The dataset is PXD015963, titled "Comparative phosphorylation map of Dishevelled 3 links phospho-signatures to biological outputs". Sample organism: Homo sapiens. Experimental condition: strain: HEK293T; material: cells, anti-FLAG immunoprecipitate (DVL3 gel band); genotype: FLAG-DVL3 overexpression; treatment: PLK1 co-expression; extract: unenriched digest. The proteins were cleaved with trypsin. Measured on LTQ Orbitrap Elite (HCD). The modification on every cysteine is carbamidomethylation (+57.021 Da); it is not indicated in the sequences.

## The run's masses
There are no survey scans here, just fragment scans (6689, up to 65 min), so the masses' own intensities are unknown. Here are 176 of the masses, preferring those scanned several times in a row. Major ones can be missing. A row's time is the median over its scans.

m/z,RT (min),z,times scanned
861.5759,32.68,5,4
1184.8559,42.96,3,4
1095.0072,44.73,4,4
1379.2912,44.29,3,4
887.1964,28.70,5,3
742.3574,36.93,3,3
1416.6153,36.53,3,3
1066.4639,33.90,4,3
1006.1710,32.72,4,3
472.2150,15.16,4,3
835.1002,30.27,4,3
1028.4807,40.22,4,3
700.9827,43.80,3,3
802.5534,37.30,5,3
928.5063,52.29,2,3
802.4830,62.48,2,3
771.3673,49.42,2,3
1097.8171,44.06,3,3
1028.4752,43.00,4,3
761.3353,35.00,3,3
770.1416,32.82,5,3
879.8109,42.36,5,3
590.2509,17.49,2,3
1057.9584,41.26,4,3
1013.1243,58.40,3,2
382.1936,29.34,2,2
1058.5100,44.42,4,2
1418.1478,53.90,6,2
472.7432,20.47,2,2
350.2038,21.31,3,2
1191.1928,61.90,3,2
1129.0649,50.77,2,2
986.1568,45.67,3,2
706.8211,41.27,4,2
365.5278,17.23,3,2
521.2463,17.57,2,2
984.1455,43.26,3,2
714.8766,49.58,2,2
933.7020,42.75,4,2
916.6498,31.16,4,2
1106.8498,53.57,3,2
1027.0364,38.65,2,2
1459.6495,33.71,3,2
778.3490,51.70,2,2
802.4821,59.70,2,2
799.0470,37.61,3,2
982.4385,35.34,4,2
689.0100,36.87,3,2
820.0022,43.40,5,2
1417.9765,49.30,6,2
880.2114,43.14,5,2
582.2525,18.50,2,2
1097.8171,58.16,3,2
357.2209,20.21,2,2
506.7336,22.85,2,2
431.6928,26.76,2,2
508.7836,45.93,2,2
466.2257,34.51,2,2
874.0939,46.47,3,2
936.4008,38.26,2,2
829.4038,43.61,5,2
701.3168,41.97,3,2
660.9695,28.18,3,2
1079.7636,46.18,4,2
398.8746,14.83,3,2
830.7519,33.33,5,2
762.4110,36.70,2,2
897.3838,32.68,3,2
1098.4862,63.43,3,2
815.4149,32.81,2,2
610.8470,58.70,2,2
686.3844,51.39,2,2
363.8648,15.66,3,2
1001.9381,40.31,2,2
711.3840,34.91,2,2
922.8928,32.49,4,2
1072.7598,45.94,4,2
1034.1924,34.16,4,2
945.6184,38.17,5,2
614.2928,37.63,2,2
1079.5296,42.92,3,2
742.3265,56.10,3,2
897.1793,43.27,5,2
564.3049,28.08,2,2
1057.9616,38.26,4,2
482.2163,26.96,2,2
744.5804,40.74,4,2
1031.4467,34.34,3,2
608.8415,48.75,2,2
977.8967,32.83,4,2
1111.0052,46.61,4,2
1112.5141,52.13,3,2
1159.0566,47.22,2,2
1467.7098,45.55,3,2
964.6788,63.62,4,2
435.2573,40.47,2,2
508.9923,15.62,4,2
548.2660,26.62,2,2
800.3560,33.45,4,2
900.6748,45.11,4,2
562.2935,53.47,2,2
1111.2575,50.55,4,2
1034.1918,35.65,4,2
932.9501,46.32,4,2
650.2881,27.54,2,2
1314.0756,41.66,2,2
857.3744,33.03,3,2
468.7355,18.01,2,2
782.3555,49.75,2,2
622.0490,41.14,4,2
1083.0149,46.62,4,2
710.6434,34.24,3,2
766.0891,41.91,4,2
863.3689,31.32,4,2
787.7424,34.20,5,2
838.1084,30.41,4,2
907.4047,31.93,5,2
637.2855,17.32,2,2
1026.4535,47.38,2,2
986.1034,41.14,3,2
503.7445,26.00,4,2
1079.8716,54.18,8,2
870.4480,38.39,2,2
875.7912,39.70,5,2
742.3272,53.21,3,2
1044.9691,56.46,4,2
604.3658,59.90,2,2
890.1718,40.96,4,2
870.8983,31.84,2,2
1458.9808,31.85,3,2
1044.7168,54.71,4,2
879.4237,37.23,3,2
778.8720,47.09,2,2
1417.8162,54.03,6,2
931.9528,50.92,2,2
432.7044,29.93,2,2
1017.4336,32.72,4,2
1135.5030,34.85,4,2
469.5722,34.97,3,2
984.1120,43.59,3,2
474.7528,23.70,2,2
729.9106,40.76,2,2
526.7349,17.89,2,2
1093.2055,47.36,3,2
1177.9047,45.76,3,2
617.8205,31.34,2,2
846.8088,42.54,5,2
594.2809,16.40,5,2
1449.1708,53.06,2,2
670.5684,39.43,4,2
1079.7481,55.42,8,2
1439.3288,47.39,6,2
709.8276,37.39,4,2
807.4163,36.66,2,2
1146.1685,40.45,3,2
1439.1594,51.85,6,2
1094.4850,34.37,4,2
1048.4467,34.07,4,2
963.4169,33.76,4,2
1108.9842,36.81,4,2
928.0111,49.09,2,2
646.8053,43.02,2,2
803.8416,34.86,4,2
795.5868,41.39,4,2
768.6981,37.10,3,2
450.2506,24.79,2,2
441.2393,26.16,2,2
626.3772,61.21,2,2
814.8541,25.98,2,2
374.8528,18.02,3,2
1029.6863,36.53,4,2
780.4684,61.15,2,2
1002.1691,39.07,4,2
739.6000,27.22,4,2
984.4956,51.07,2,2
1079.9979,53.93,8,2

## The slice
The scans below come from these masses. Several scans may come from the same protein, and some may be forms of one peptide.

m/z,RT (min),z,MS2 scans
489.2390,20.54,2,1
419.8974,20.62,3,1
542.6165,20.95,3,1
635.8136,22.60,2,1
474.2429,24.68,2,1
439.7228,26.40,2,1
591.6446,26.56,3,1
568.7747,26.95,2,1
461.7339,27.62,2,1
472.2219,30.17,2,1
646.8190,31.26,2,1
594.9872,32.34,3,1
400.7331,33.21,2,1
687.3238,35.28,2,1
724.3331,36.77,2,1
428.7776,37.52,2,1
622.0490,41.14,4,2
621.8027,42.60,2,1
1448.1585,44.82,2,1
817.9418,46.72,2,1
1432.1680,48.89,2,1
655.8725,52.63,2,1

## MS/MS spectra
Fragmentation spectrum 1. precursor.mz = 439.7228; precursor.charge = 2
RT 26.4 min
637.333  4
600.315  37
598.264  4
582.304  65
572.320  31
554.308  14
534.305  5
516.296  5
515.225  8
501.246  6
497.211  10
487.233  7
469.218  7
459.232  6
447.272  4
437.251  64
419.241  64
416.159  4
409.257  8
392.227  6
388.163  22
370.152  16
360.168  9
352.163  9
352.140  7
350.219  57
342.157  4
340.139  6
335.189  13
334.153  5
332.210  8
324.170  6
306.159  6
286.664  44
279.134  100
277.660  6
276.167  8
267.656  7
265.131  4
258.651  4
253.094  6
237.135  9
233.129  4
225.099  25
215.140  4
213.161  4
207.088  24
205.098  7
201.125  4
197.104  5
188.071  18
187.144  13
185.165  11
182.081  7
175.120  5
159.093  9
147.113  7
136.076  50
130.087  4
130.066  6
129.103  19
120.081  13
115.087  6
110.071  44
Plausible peptides:
* LVHSYPY | 95%
Protein: Isoleucine--tRNA ligase, mitochondrial (IARS2, Q9NSE4)
Peak assignments: imm H (110.071), imm Y (136.076), y1 (182.081), a2 (185.165), HS-CO internal (197.104), HS-H2O internal (207.088), b2 (213.161), HS internal (225.099), VH internal (237.135), y2 (279.134), b3-H2O (332.210), b3 (350.219), HSY-H2O internal (370.152), HSY internal (388.163), a4 (409.257), b4-H2O (419.241), b4 (437.251), VHSY internal (487.233), a5 (572.320), b5-H2O (582.304), b5 (600.315)

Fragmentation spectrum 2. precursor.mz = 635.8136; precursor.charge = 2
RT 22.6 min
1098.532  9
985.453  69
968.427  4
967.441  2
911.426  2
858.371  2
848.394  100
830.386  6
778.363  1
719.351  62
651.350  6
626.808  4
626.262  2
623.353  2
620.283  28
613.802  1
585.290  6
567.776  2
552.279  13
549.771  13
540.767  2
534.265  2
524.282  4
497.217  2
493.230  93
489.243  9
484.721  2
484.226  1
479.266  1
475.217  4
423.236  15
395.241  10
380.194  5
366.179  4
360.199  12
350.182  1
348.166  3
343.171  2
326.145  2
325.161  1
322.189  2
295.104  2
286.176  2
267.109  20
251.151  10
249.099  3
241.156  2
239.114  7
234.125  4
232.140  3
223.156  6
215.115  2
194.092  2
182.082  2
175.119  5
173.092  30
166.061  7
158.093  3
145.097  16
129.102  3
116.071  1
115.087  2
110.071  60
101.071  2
Plausible peptides:
* TAIHEVMEQGR | 99%
Protein: DNA replication licensing factor MCM3 (MCM3, P25205)
Peak assignments: imm Q (101.071), imm H (110.071), a2 (145.097), y1-NH3 (158.093), b2 (173.092), y1 (175.119), y2-NH3 (215.115), IH-CO internal (223.156), y2 (232.140), HE-CO internal (239.114), HE-H2O internal (249.099), IH internal (251.151), HE internal (267.109), b3 (286.176), AIH internal (322.189), y3-NH3 (343.171), HEV-H2O internal (348.166), y3 (360.199), HEV internal (366.179), IHE internal (380.194), a4 (395.241), b4 (423.236), y8-H2O(2+) (484.226), y8-NH3(2+) (484.721), y4 (489.243), y8(2+) (493.230), HEVM internal (497.217), a5 (524.282), b5-H2O (534.265), y9-H2O(2+) (540.767), y9(2+) (549.771), b5 (552.279), y10(2+) (585.290), y5 (620.283), a6 (623.353), p-H2O(2+) (626.808), b6 (651.350), y6 (719.351), y7-H2O (830.386), y7 (848.394), b8 (911.426), y8-H2O (967.441), y8-NH3 (968.427), y8 (985.453), y9 (1098.532)

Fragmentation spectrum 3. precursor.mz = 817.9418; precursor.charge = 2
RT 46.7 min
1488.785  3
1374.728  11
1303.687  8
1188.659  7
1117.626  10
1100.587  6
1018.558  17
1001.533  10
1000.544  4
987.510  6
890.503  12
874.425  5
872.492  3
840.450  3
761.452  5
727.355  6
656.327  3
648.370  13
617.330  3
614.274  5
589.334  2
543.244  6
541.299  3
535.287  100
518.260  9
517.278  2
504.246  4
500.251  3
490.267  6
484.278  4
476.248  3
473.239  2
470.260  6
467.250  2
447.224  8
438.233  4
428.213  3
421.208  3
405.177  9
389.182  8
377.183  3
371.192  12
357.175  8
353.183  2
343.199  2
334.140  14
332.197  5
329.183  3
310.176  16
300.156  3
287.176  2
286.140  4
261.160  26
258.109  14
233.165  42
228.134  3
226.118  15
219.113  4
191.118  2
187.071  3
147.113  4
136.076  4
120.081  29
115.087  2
Plausible peptides:
* LFADAVQELLPQYK | 99%
Protein: DNA replication licensing factor MCM7 (MCM7, P33993)
Peak assignments: imm F (120.081), imm Y (136.076), y1 (147.113), AD internal (187.071), FA-CO internal (191.118), FA internal (219.113), PQ internal (226.118), VQ internal (228.134), a2 (233.165), QE internal (258.109), b2 (261.160), DAV internal (286.140), y2 (310.176), b3 (332.197), FAD internal (334.140), QEL-H2O internal (353.183), VQE internal (357.175), QEL internal (371.192), PQY internal (389.182), FADA internal (405.177), y3-NH3 (421.208), AVQE internal (428.213), y3 (438.233), b4 (447.224), VQEL internal (470.260), QELL internal (484.278), a5 (490.267), b5-H2O (500.251), y4-H2O (517.278), b5 (518.260), y4 (535.287), a6 (589.334), b6 (617.330), y5 (648.370), y6 (761.452), y7-H2O (872.492), b8 (874.425), y7 (890.503), b9 (987.510), y8-H2O (1000.544), y8-NH3 (1001.533), y8 (1018.558), b10 (1100.587), y9 (1117.626), y10 (1188.659), y11 (1303.687), y12 (1374.728), b13 (1488.785)

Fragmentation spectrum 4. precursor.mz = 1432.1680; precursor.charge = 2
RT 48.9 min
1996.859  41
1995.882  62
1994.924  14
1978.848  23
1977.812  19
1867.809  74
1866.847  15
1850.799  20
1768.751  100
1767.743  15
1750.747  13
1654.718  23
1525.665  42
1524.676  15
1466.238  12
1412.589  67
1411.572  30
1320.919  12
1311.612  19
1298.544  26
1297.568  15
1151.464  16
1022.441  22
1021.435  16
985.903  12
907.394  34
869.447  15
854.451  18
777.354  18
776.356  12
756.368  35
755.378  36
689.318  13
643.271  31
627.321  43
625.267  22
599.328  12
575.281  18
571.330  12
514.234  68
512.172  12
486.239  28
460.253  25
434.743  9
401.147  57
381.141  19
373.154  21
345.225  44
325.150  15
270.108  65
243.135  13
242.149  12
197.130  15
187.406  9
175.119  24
Plausible peptides:
* IEPGDMLLQVNEINFENMSNDDAVR | 99%
Protein: Segment polarity protein dishevelled homolog DVL-3 (DVL3, Q92997)
Peak assignments: y1 (175.119), b2 (243.135), PGD internal (270.108), y3 (345.225), PGDM internal (401.147), y4 (460.253), PGDML internal (514.234), y5 (575.281), b6-H2O (625.267), PGDMLL internal (627.321), b6 (643.271), y6 (689.318), b7 (756.368), y7 (776.356), b8 (869.447), y8 (907.394), y9 (1021.435), y11 (1297.568), y12 (1411.572), y13 (1524.676), y15-NH3 (1750.747), y15 (1767.743), y16 (1866.847), y17 (1994.924)

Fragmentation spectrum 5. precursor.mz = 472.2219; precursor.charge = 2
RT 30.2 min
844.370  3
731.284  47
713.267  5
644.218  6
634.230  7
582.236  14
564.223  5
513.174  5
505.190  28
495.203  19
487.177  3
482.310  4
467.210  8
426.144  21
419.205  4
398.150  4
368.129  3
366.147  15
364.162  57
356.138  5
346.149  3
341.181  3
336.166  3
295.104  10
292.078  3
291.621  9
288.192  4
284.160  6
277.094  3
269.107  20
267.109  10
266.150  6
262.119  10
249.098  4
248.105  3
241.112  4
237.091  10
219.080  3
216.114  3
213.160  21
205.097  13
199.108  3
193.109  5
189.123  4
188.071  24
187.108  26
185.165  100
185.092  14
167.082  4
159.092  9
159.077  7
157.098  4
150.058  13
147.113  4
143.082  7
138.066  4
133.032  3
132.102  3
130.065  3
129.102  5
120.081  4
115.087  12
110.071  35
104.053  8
Plausible peptides:
* VLPEHMSM | 99%
Protein: ATP-citrate synthase (ACLY, P53396)
Peak assignments: imm M (104.053), imm H (110.071), y1 (150.058), a2 (185.165), b2 (213.160), y2-H2O (219.080), y2 (237.091), HM-CO internal (241.112), EH-H2O internal (249.098), EH internal (267.109), HM internal (269.107), PEH-H2O internal (346.149), HMS internal (356.138), PEH internal (364.162), y6(2+) (366.147), y3 (368.129), EHM internal (398.150), y4-H2O (487.177), PEHM internal (495.203), y4 (505.190), PEHMS internal (582.236), y5 (634.230), y6 (731.284), y7 (844.370)

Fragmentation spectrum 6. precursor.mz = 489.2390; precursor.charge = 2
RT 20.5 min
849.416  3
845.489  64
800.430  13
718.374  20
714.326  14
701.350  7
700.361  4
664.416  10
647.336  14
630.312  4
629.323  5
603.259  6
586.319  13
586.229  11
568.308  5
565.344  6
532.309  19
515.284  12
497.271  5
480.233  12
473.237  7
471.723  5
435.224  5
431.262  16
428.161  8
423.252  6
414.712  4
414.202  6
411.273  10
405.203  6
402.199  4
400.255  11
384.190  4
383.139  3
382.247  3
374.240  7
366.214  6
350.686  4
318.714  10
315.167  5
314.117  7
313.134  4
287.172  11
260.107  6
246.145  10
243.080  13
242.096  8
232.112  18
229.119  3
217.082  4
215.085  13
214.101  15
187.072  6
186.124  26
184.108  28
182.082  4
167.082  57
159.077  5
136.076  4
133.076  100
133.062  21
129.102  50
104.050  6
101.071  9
Plausible peptides:
* QMADTGKLN | 99%
Protein: Heterogeneous nuclear ribonucleoprotein U (HNRNPU, Q00839)
Peak assignments: a1 (101.071), y1 (133.062), y2-NH3 (229.119), a2 (232.112), b2-H2O (242.096), b2-NH3 (243.080), y2 (246.145), b2 (260.107), TGK internal (287.172), b3-H2O (313.134), b3-NH3 (314.117), y6-H2O(2+) (315.167), y7-H2O(2+) (350.686), y3 (374.240), TGKL internal (400.255), DTGK internal (402.199), b4-H2O (428.161), y4 (431.262), p-H2O(2+) (480.233), y5-NH3 (515.284), y5 (532.309), b6-H2O (586.229), y6-H2O (629.323), y6-NH3 (630.312), y6 (647.336), y7-H2O (700.361), y7-NH3 (701.350), b7-H2O (714.326), y7 (718.374), y8 (849.416)

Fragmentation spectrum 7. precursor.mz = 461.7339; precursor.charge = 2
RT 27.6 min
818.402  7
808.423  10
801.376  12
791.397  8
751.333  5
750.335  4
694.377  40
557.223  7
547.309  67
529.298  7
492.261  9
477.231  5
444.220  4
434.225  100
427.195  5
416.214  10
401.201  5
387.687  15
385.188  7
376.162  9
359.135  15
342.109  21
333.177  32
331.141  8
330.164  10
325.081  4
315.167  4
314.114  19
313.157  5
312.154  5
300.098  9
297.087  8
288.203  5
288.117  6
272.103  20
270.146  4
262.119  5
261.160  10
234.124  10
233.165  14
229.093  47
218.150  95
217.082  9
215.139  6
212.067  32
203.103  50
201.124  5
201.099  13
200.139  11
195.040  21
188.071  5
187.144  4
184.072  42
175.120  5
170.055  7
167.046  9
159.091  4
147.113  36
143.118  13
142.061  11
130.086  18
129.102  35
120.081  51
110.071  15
Plausible peptides:
* NNFLTDAK | 99%
Protein: Serrate RNA effector molecule homolog (SRRT, Q9BXP5)
Peak assignments: imm F (120.081), y1-H2O (129.102), y1-NH3 (130.086), y1 (147.113), LT-CO internal (187.144), y2-H2O (200.139), a2 (201.099), y2-NH3 (201.124), b2-NH3 (212.067), LT internal (215.139), TD internal (217.082), y2 (218.150), b2 (229.093), FL-CO internal (233.165), NF-CO internal (234.124), FL internal (261.160), NF internal (262.119), TDA internal (288.117), LTD-H2O internal (312.154), y3-H2O (315.167), LTD internal (330.164), y3 (333.177), b3-NH3 (359.135), b3 (376.162), LTDA internal (401.201), y4-H2O (416.214), y4 (434.225), FLTD internal (477.231), y5-H2O (529.298), y5 (547.309), y6 (694.377), y7-NH3 (791.397), y7 (808.423)

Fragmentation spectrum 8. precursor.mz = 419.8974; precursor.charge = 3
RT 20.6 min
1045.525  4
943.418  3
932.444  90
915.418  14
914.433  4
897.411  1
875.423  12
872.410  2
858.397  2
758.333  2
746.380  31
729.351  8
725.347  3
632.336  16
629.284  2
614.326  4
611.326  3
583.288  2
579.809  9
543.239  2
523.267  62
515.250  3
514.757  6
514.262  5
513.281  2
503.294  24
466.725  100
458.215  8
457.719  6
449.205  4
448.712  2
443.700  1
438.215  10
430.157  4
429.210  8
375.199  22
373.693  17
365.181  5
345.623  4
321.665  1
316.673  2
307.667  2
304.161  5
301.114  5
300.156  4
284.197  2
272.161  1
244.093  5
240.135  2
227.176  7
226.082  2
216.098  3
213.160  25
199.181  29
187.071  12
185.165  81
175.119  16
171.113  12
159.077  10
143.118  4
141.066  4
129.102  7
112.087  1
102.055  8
Plausible peptides:
* VLIGENEKAER | 99%
Protein: Double-stranded RNA-specific adenosine deaminase (ADAR, P55265)
Peak assignments: imm E (102.055), imm R-NH3 (112.087), IG-CO internal (143.118), GE-CO internal (159.077), IG internal (171.113), y1 (175.119), a2 (185.165), GE internal (187.071), LI-CO internal (199.181), b2 (213.160), EN-CO internal (216.098), EN-H2O internal (226.082), LI internal (227.176), EN internal (244.093), LIG internal (284.197), IGE internal (300.156), GEN internal (301.114), y2 (304.161), y5-H2O(2+) (307.667), y5(2+) (316.673), y6-NH3(2+) (365.181), y6(2+) (373.693), y3 (375.199), y7-H2O(2+) (429.210), GENE internal (430.157), y7(2+) (438.215), y8-H2O(2+) (457.719), y8-NH3(2+) (458.215), y8(2+) (466.725), y4 (503.294), y9-H2O(2+) (514.262), y9-NH3(2+) (514.757), y9(2+) (523.267), y10(2+) (579.809), y5-H2O (614.326), y5 (632.336), y6-NH3 (729.351), y6 (746.380), y7-NH3 (858.397), y7 (875.423), y8-H2O (914.433), y8-NH3 (915.418), y8 (932.444), y9 (1045.525)

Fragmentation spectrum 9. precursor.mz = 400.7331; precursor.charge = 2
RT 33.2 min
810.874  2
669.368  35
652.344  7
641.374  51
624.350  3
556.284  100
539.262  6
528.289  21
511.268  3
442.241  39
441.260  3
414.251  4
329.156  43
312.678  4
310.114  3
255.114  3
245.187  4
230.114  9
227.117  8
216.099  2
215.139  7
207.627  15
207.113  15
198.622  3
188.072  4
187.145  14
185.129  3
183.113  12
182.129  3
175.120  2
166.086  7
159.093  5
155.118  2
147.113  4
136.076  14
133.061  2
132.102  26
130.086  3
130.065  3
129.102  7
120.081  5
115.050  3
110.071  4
Plausible peptides:
* RGDINLL | 45%
* RGDINIL | 45%
Mass alone cannot separate the I and L versions.
Protein: DNA replication licensing factor MCM3 (MCM3, P25205) (or a close relative)
Peak assignments, assuming the first: y1 (132.102), y2 (245.187), b3 (329.156), b4 (442.241), a5 (528.289), b5-NH3 (539.262), b5 (556.284), a6 (641.374), b6-NH3 (652.344), b6 (669.368)

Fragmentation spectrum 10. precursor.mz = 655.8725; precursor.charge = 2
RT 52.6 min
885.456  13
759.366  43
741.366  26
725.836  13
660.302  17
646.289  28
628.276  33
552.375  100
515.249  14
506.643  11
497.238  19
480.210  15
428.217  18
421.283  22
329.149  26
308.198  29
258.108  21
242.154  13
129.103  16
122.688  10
Plausible peptides:
* QEAVSMIPPLLL | 99%
Protein: RNA cytosine C(5)-methyltransferase NSUN2 (NSUN2, Q08J23)
Peak assignments: b2 (258.108), IPP internal (308.198), b3 (329.149), IPPL internal (421.283), b4 (428.217), b5-H2O (497.238), b5 (515.249), y5 (552.375), b6-H2O (628.276), b6 (646.289), b7-H2O (741.366), b7 (759.366)

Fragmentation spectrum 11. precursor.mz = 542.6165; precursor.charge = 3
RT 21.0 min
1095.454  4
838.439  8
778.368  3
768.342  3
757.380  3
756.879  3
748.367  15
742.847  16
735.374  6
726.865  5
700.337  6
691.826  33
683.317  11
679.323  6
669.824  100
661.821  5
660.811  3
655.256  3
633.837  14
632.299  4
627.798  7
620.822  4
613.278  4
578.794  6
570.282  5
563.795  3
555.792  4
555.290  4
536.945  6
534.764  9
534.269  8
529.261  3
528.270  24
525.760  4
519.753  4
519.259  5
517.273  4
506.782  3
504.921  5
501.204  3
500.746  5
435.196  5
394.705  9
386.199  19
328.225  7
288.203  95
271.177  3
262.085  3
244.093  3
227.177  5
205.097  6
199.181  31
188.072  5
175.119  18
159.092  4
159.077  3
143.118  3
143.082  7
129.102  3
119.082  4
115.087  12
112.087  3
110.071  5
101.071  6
Plausible peptides:
* LIQDRPDRDNDLR | 99%
Protein: DNA replication licensing factor MCM7 (MCM7, P33993)
Peak assignments: imm Q (101.071), imm R-NH3 (112.087), y1 (175.119), a2 (199.181), b2 (227.177), QD internal (244.093), y2-NH3 (271.177), y2 (288.203), y3-NH3 (386.199), y6(2+) (394.705), y8(2+) (500.746), DRDN internal (501.204), y12(3+) (504.921), y4 (517.273), p-NH3(3+) (536.945), b9(2+) (555.290), b9(2+) 13C (555.792), y9-NH3(2+) (570.282), y9(2+) (578.794), y10-NH3(2+) (627.798), y5 (632.299), b11(2+) (669.824), y11-NH3(2+) (691.826), y11(2+) (700.337), y12-NH3(2+) (748.367), y12(2+) (756.879), y12(2+) 13C (757.380), b7 (838.439)

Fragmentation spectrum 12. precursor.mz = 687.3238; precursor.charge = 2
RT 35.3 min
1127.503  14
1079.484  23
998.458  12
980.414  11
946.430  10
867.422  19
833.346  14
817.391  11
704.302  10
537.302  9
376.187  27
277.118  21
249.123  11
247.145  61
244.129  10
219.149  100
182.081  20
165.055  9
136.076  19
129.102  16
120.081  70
Plausible peptides:
* VFEMSQDKNLY | 99%
Protein: DNA replication licensing factor MCM6 (MCM6, Q14566)
Peak assignments: imm F (120.081), imm Y (136.076), y1 (182.081), a2 (219.149), DK internal (244.129), b2 (247.145), FE-CO internal (249.123), FE internal (277.118), b3 (376.187), y4 (537.302), b6-H2O (704.302), y7 (867.422), y8 (998.458), b9 (1079.484), y9 (1127.503)

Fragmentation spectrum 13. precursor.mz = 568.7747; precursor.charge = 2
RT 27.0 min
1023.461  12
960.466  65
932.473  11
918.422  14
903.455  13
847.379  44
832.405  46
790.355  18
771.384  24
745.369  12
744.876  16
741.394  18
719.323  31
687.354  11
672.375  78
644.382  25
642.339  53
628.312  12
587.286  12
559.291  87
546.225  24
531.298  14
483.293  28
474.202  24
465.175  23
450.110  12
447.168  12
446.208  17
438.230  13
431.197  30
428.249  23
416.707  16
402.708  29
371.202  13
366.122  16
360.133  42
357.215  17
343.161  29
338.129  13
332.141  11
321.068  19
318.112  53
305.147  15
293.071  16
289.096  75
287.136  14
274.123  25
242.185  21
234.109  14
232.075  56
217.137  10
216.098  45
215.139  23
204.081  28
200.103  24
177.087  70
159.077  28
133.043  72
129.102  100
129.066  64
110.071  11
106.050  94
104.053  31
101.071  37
Plausible peptides:
* IKDAMICAGAS | 99%
Protein: Chymotrypsinogen A (P00766, Bos taurus), a common contaminant
Peak assignments: imm M (104.053), y1 (106.050), imm C(cam) (133.043), y2-H2O (159.077), y2 (177.087), AGA internal (200.103), y3-H2O (216.098), y3 (234.109), b2 (242.185), y4-H2O (287.136), CAG internal (289.096), y4 (305.147), DAM internal (318.112), b3 (357.215), CAGA internal (360.133), b7(2+) (416.707), b4 (428.249), DAMI internal (431.197), KDAM internal (446.208), y5-H2O (447.168), y5 (465.175), a5 (531.298), b5 (559.291), a6 (644.382), b6 (672.375), b7 (832.405), a9 (932.473), b9 (960.466), y10 (1023.461)

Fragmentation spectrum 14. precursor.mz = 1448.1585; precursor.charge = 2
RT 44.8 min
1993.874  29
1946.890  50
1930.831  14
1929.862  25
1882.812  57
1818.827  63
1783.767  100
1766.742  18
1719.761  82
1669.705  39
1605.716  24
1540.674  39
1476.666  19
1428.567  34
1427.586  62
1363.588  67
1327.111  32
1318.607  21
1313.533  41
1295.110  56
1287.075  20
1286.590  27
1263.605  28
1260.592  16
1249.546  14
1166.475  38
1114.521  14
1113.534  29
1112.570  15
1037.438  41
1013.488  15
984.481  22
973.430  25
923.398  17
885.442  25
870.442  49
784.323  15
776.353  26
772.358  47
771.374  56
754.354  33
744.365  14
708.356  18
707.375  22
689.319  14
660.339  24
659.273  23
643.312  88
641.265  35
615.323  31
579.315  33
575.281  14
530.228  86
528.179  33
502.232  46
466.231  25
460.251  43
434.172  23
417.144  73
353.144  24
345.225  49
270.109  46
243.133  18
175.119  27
Compared with scan 4, this peptide measures about 31.98 Da heavier. The peaks in common include that scan's b2, y1, y3, y4, y5, y6 and y7.
Plausible peptides:
* IEPGDM[Oxidation]LLQVNEINFENM[Oxidation]SNDDAVR | 95%
Protein: Segment polarity protein dishevelled homolog DVL-3 (DVL3, Q92997)
Peak assignments: y1 (175.119), b2 (243.133), PGD internal (270.109), y3 (345.225), PGDM[Oxidation] internal (417.144), y4 (460.251), PGDM[Oxidation]L internal (530.228), y5 (575.281), b6-H2O (641.265), PGDM[Oxidation]LL internal (643.312), b6 (659.273), y6 (689.319), b7-CH4SO (708.356), a7 (744.365), b7-H2O (754.354), b7 (772.358), y7 (776.353), b8 (885.442), y8 (923.398), y9-CH4SO (973.430), b9 (1013.488), y9 (1037.438), b10 (1112.570), y10 (1166.475), y11-CH4SO (1249.546), y11 (1313.533), y23-NH3(2+) (1318.607), y23(2+) (1327.111), y12-CH4SO (1363.588), y12 (1427.586), y13-CH4SO (1476.666), y13 (1540.674), y14-CH4SO (1605.716), y14 (1669.705), y15-CH4SO (1719.761), y15-NH3 (1766.742), y15 (1783.767), y16-CH4SO (1818.827), y16 (1882.812), y17-CH4SO (1946.890), y17-NH3 (1993.874)

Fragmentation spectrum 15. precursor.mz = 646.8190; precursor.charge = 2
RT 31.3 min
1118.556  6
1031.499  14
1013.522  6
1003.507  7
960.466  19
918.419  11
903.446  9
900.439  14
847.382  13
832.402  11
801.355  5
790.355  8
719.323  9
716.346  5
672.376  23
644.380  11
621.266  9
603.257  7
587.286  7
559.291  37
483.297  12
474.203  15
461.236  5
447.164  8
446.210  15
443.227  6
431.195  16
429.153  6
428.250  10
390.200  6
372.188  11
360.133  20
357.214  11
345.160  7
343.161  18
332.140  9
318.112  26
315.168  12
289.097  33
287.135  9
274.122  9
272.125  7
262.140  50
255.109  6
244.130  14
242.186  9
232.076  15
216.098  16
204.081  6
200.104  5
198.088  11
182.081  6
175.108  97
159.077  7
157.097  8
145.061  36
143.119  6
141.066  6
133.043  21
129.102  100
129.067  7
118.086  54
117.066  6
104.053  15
Against scan 13, the neutral mass is about 156.09 Da heavier. Recurring here: that scan's b2, b3, b4, b5, b6, b7 and b9. Moved by the same mass: scan 13's y1 to 262.140 (y3 here), y3 to 390.200 (y5 here), y4 to 461.236 (y6 here), y5 to 621.266 (y7 here).
Plausible peptides:
* IKDAMICAGASGV | 99%
Protein: Chymotrypsinogen A (P00766, Bos taurus), a common contaminant
Peak assignments: imm M (104.053), SG-CO internal (117.066), y1 (118.086), AG internal (129.067), imm C(cam) (133.043), AS-H2O internal (141.066), SG internal (145.061), y2-H2O (157.097), AS internal (159.077), y2 (175.108), GAS-H2O internal (198.088), AGA internal (200.104), CA-CO internal (204.081), GAS internal (216.098), CA internal (232.076), b2 (242.186), y3-H2O (244.130), y3 (262.140), IC internal (274.122), AGAS internal (287.135), CAG internal (289.097), y4-H2O (315.168), DAM internal (318.112), ICA internal (345.160), b3 (357.214), CAGA internal (360.133), y5-H2O (372.188), y5 (390.200), b4 (428.250), DAMI internal (431.195), y6-H2O (443.227), KDAM internal (446.210), y6 (461.236), b5 (559.291), y7-H2O (603.257), y7 (621.266), a6 (644.380), b6 (672.376), y8-H2O (716.346), b7 (832.402), y9-H2O (847.382), b8 (903.446), y10-H2O (918.419), b9 (960.466), a10 (1003.507), b10 (1031.499)

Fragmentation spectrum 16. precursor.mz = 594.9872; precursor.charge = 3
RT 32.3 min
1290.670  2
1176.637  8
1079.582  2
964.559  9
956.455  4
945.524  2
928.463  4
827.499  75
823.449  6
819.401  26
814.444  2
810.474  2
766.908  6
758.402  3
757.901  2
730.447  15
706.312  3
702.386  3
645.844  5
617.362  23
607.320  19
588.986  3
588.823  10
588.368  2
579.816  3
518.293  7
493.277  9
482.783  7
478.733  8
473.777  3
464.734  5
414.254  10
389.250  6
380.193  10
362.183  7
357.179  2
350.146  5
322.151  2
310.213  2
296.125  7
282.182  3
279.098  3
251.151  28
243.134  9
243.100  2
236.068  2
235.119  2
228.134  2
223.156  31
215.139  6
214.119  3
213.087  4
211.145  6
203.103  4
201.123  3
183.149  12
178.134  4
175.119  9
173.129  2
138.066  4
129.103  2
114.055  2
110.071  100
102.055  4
Plausible peptides:
* HLEINPDHPIVETLR | 99%
Protein: Heat shock protein HSP 90-beta (HSP90AB1, P08238)
Peak assignments: imm E (102.055), imm H (110.071), y1 (175.119), PI-CO internal (183.149), PI internal (211.145), PD internal (213.087), TL internal (215.139), a2 (223.156), IN internal (228.134), HP internal (235.119), LE internal (243.134), b2 (251.151), PIV internal (310.213), PDH internal (350.146), EIN internal (357.179), b3-H2O (362.183), b3 (380.193), y3 (389.250), y7(2+) (414.254), y8-H2O(2+) (473.777), b8(2+) (478.733), y8(2+) (482.783), b4 (493.277), y4 (518.293), y10-H2O(2+) (579.816), y10(2+) (588.823), p-H2O(3+) (588.986), b5 (607.320), y5 (617.362), y11(2+) (645.844), y12(2+) (702.386), y6 (730.447), y13-H2O(2+) (757.901), y13-NH3(2+) (758.402), y13(2+) (766.908), y7-NH3 (810.474), y14-H2O(2+) (814.444), b7 (819.401), y14(2+) (823.449), y7 (827.499), a8 (928.463), b8 (956.455), y8 (964.559), y9 (1079.582), y10 (1176.637), y11 (1290.670)

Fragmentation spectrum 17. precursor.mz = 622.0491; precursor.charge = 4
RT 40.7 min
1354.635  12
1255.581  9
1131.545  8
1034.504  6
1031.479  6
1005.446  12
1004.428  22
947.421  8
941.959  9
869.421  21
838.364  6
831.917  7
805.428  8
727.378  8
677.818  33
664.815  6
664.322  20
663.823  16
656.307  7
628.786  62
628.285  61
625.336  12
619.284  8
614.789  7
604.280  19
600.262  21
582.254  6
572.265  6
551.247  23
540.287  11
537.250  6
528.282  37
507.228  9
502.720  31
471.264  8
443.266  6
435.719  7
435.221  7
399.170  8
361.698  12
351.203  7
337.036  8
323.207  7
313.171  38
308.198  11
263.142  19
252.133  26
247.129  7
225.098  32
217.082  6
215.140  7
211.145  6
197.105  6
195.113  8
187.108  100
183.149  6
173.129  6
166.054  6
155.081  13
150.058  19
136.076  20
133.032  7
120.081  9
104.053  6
Plausible peptides:
* SHHTHPSYGPPGVPPLYGPPM[Oxidation]LM | 98%
Protein: Segment polarity protein dishevelled homolog DVL-3 (DVL3, Q92997)
Peak assignments: imm M (104.053), imm Y (136.076), y1 (150.058), a2 (197.105), b2 (225.098), GPP internal (252.133), y2 (263.142), PPL internal (308.198), PPGV internal (351.203), GPPM[Oxidation] internal (399.170), b9(2+) (502.720), y4 (507.228), PPLYG internal (528.282), y5-CH4SO (540.287), b10(2+) (551.247), a5 (572.265), b5-H2O (582.254), b5 (600.262), y5 (604.280), b12-H2O(2+) (619.284), PPLYGP internal (625.336), b12(2+) (628.285), b12(2+) 13C (628.786), b13(2+) (677.818), b8 (947.421), b9 (1004.428), y9 (1034.504), y10 (1131.545), b13 (1354.635)

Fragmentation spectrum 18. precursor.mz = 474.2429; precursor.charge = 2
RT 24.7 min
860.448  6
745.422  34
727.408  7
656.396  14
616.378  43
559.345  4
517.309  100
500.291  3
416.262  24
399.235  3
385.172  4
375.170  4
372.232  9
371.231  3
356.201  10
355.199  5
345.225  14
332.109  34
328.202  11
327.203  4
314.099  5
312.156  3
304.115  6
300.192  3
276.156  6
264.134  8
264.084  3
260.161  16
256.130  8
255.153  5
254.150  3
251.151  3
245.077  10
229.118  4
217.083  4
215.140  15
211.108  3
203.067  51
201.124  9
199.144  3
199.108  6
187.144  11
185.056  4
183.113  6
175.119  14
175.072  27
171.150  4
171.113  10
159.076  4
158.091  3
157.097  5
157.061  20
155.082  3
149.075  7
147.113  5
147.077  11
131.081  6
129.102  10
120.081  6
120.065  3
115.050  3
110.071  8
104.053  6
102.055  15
Plausible peptides:
* SDEVTAGLR | 99%
Protein: 116 kDa U5 small nuclear ribonucleoprotein component (EFTUD2, Q15029)
Peak assignments: imm E (102.055), y1-NH3 (158.091), GL internal (171.113), a2 (175.072), y1 (175.119), VT-H2O internal (183.113), b2-H2O (185.056), VT internal (201.124), b2 (203.067), EV-H2O internal (211.108), DE-CO internal (217.083), EV internal (229.118), DE internal (245.077), a3 (304.115), b3-H2O (314.099), y3-NH3 (328.202), b3 (332.109), y3 (345.225), y4-NH3 (399.235), y4 (416.262), y5 (517.309), y6 (616.378), y7-H2O (727.408), y7 (745.422), y8 (860.448)

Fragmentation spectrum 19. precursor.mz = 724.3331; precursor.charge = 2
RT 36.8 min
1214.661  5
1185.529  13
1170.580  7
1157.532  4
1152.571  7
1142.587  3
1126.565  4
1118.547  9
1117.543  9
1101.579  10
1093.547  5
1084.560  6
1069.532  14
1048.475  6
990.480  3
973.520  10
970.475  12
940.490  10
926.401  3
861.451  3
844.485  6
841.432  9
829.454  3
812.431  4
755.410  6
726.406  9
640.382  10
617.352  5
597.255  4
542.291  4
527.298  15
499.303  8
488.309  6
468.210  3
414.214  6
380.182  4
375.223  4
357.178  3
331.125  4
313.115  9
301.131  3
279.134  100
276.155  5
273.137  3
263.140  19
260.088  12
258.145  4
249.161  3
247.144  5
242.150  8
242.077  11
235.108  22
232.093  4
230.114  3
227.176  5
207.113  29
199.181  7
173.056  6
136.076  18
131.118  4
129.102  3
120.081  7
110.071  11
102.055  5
Plausible peptides:
* DGSAFEDGLRHPF | 99%
Protein: Double-stranded RNA-specific adenosine deaminase (ADAR, P55265)
Peak assignments: imm E (102.055), imm H (110.071), imm F (120.081), b2 (173.056), a3 (232.093), b3-H2O (242.077), b3 (260.088), y2 (263.140), b4-H2O (313.115), b4 (331.125), y6 (726.406), y7 (841.432), y8 (970.475), b10 (1048.475), y9 (1117.543), y9 13C (1118.547), a11 (1157.532), y10-H2O (1170.580), b11 (1185.529)

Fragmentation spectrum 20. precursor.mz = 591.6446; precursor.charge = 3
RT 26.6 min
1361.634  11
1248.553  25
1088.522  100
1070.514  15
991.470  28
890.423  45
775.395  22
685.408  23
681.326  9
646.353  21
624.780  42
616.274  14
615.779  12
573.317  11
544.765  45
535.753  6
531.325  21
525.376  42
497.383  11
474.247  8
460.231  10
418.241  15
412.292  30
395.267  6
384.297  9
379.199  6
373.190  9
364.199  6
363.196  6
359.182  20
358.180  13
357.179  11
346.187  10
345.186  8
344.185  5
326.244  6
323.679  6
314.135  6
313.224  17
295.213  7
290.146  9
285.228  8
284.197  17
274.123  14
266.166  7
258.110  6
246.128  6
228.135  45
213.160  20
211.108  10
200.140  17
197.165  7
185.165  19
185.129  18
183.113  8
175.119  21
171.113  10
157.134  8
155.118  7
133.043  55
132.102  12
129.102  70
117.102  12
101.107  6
Plausible peptides:
* KAIVICPTDEDLKDR | 99%
Protein: Heterogeneous nuclear ribonucleoprotein U-like protein 1 (HNRNPUL1, Q9BUJ2)
Peak assignments: a1 (101.107), imm C(cam) (133.043), AI-CO internal (157.134), y1 (175.119), b2-NH3 (183.113), AI internal (185.129), IV-CO internal (185.165), b2 (200.140), IV internal (213.160), IC-CO internal (246.128), y4(2+) (266.166), IC internal (274.123), AIV internal (284.197), a3 (285.228), y2 (290.146), b3-H2O (295.213), b3 (313.224), PTD internal (314.135), y5(2+) (323.679), IVI internal (326.244), VIC internal (373.190), y6-H2O(2+) (379.199), a4 (384.297), b4-NH3 (395.267), b4 (412.292), y3 (418.241), a5 (497.383), b5 (525.376), y4 (531.325), y9(2+) (544.765), y10-H2O(2+) (615.779), y10-NH3(2+) (616.274), y10(2+) (624.780), y5 (646.353), y11(2+) (681.326), b6 (685.408), y6 (775.395), y7 (890.423), y8 (991.470), y9-H2O (1070.514), y9 (1088.522), y10 (1248.553), y11 (1361.634)

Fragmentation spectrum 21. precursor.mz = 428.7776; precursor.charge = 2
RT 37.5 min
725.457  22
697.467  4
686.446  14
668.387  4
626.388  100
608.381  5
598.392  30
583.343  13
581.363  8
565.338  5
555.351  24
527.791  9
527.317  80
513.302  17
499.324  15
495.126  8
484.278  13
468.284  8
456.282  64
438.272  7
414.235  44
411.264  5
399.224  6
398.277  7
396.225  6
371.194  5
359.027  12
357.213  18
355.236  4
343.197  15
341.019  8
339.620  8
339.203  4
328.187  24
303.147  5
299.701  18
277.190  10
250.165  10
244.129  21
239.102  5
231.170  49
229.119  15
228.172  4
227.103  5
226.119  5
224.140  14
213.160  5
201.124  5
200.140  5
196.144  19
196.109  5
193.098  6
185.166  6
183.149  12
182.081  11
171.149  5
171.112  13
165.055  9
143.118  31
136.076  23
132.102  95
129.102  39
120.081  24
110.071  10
Plausible peptides:
* AVKDLVVL | 98%
Protein: Heat shock protein HSP 90-beta (HSP90AB1, P08238) (or a close relative)
Peak assignments: y1 (132.102), a2 (143.118), b2 (171.112), DL-CO internal (201.124), y2-H2O (213.160), VK internal (228.172), DL internal (229.119), y2 (231.170), KD internal (244.129), DLV internal (328.187), VKD internal (343.197), KDL internal (357.213), b4-H2O (396.225), b4 (414.235), VKDL internal (456.282), a5 (499.324), b5 (527.317), a6 (598.392), b6-H2O (608.381), b6 (626.388), y6 (686.446), b7 (725.457)

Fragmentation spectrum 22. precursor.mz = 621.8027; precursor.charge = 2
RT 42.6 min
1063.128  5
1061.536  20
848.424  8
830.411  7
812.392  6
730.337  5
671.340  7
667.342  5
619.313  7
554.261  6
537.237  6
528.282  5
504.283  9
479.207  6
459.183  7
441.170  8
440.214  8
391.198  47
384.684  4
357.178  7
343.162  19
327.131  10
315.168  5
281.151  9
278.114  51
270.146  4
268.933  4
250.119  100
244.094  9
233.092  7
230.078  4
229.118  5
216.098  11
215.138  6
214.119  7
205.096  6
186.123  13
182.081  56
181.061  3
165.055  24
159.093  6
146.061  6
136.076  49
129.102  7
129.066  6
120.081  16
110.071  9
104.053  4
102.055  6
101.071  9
Plausible peptides:
* NYILDQTNVY | 99%
Protein: Heterogeneous nuclear ribonucleoprotein U-like protein 1 (HNRNPUL1, Q9BUJ2)
Peak assignments: imm Q (101.071), imm Y (136.076), y1 (182.081), NV-CO internal (186.123), NV internal (214.119), TN internal (216.098), LD internal (229.118), DQ internal (244.094), a2 (250.119), b2 (278.114), y2 (281.151), TNV internal (315.168), LDQ internal (357.178), b3 (391.198), DQTN internal (459.183), b4 (504.283), b5 (619.313), b6-NH3 (730.337), b7-H2O (830.411), b7 (848.424), b9 (1061.536)

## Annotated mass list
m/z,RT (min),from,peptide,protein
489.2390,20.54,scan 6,QMADTGKLN,HNRNPU
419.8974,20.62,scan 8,VLIGENEKAER,ADAR
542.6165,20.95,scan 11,LIQDRPDRDNDLR,MCM7
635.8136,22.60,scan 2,TAIHEVMEQGR,MCM3
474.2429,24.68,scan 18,SDEVTAGLR,EFTUD2
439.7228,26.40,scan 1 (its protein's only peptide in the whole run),LVHSYPY,IARS2 (rests on one peptide)
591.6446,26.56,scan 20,KAIVICPTDEDLKDR,HNRNPUL1
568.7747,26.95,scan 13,IKDAMICAGAS,"Chymotrypsinogen A (P00766) of Bos taurus, a contaminant"
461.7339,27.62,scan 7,NNFLTDAK,SRRT
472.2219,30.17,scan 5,VLPEHMSM,ACLY
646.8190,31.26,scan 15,IKDAMICAGASGV,"Chymotrypsinogen A (P00766) of Bos taurus, a contaminant"
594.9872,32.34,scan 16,HLEINPDHPIVETLR,HSP90AB1
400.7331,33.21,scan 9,RGDINLL (I or L uncertain),MCM3 (or a close relative)
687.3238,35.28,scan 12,VFEMSQDKNLY,MCM6
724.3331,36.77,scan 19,DGSAFEDGLRHPF,ADAR
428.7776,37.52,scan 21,AVKDLVVL,HSP90AB1 (or a close relative)
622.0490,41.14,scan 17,SHHTHPSYGPPGVPPLYGPPM[Oxidation]LM,DVL3
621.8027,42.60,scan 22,NYILDQTNVY,HNRNPUL1
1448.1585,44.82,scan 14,IEPGDM[Oxidation]LLQVNEINFENM[Oxidation]SNDDAVR,DVL3
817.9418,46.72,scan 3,LFADAVQELLPQYK,MCM7
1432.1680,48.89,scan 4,IEPGDMLLQVNEINFENMSNDDAVR,DVL3
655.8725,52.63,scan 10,QEAVSMIPPLLL,NSUN2

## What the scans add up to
- Scans 2 and 9: 2 peptides of DNA replication licensing factor MCM3 (MCM3, P25205). These scans cover residues 336-342 and 420-430 of its 808 residues. 1 of the peptides could also come from a close relative.
- Scans 3 and 11: 2 peptides of DNA replication licensing factor MCM7 (MCM7, P33993). These scans cover residues 76-89 and 520-532 of its 719 residues.
- Scans 4, 14 and 17: 2 peptides of Segment polarity protein dishevelled homolog DVL-3 (DVL3, Q92997). These scans cover residues 293-317 and 646-668 of its 716 residues.
- Scans 8 and 19: 2 peptides of Double-stranded RNA-specific adenosine deaminase (ADAR, P55265). These scans cover residues 791-801 and 1087-1099 of its 1226 residues.
- Scans 13 and 15: 2 peptides of Chymotrypsinogen A (P00766, Bos taurus), a common contaminant. These scans cover residues 176-188 of its 245 residues.
- Scans 16 and 21: 2 peptides of Heat shock protein HSP 90-beta (HSP90AB1, P08238). These scans cover residues 625-639 and 650-657 of its 724 residues. 1 of the peptides could also come from a close relative.
- Scans 20 and 22: 2 peptides of Heterogeneous nuclear ribonucleoprotein U-like protein 1 (HNRNPUL1, Q9BUJ2). These scans cover residues 501-510 and 527-541 of its 856 residues.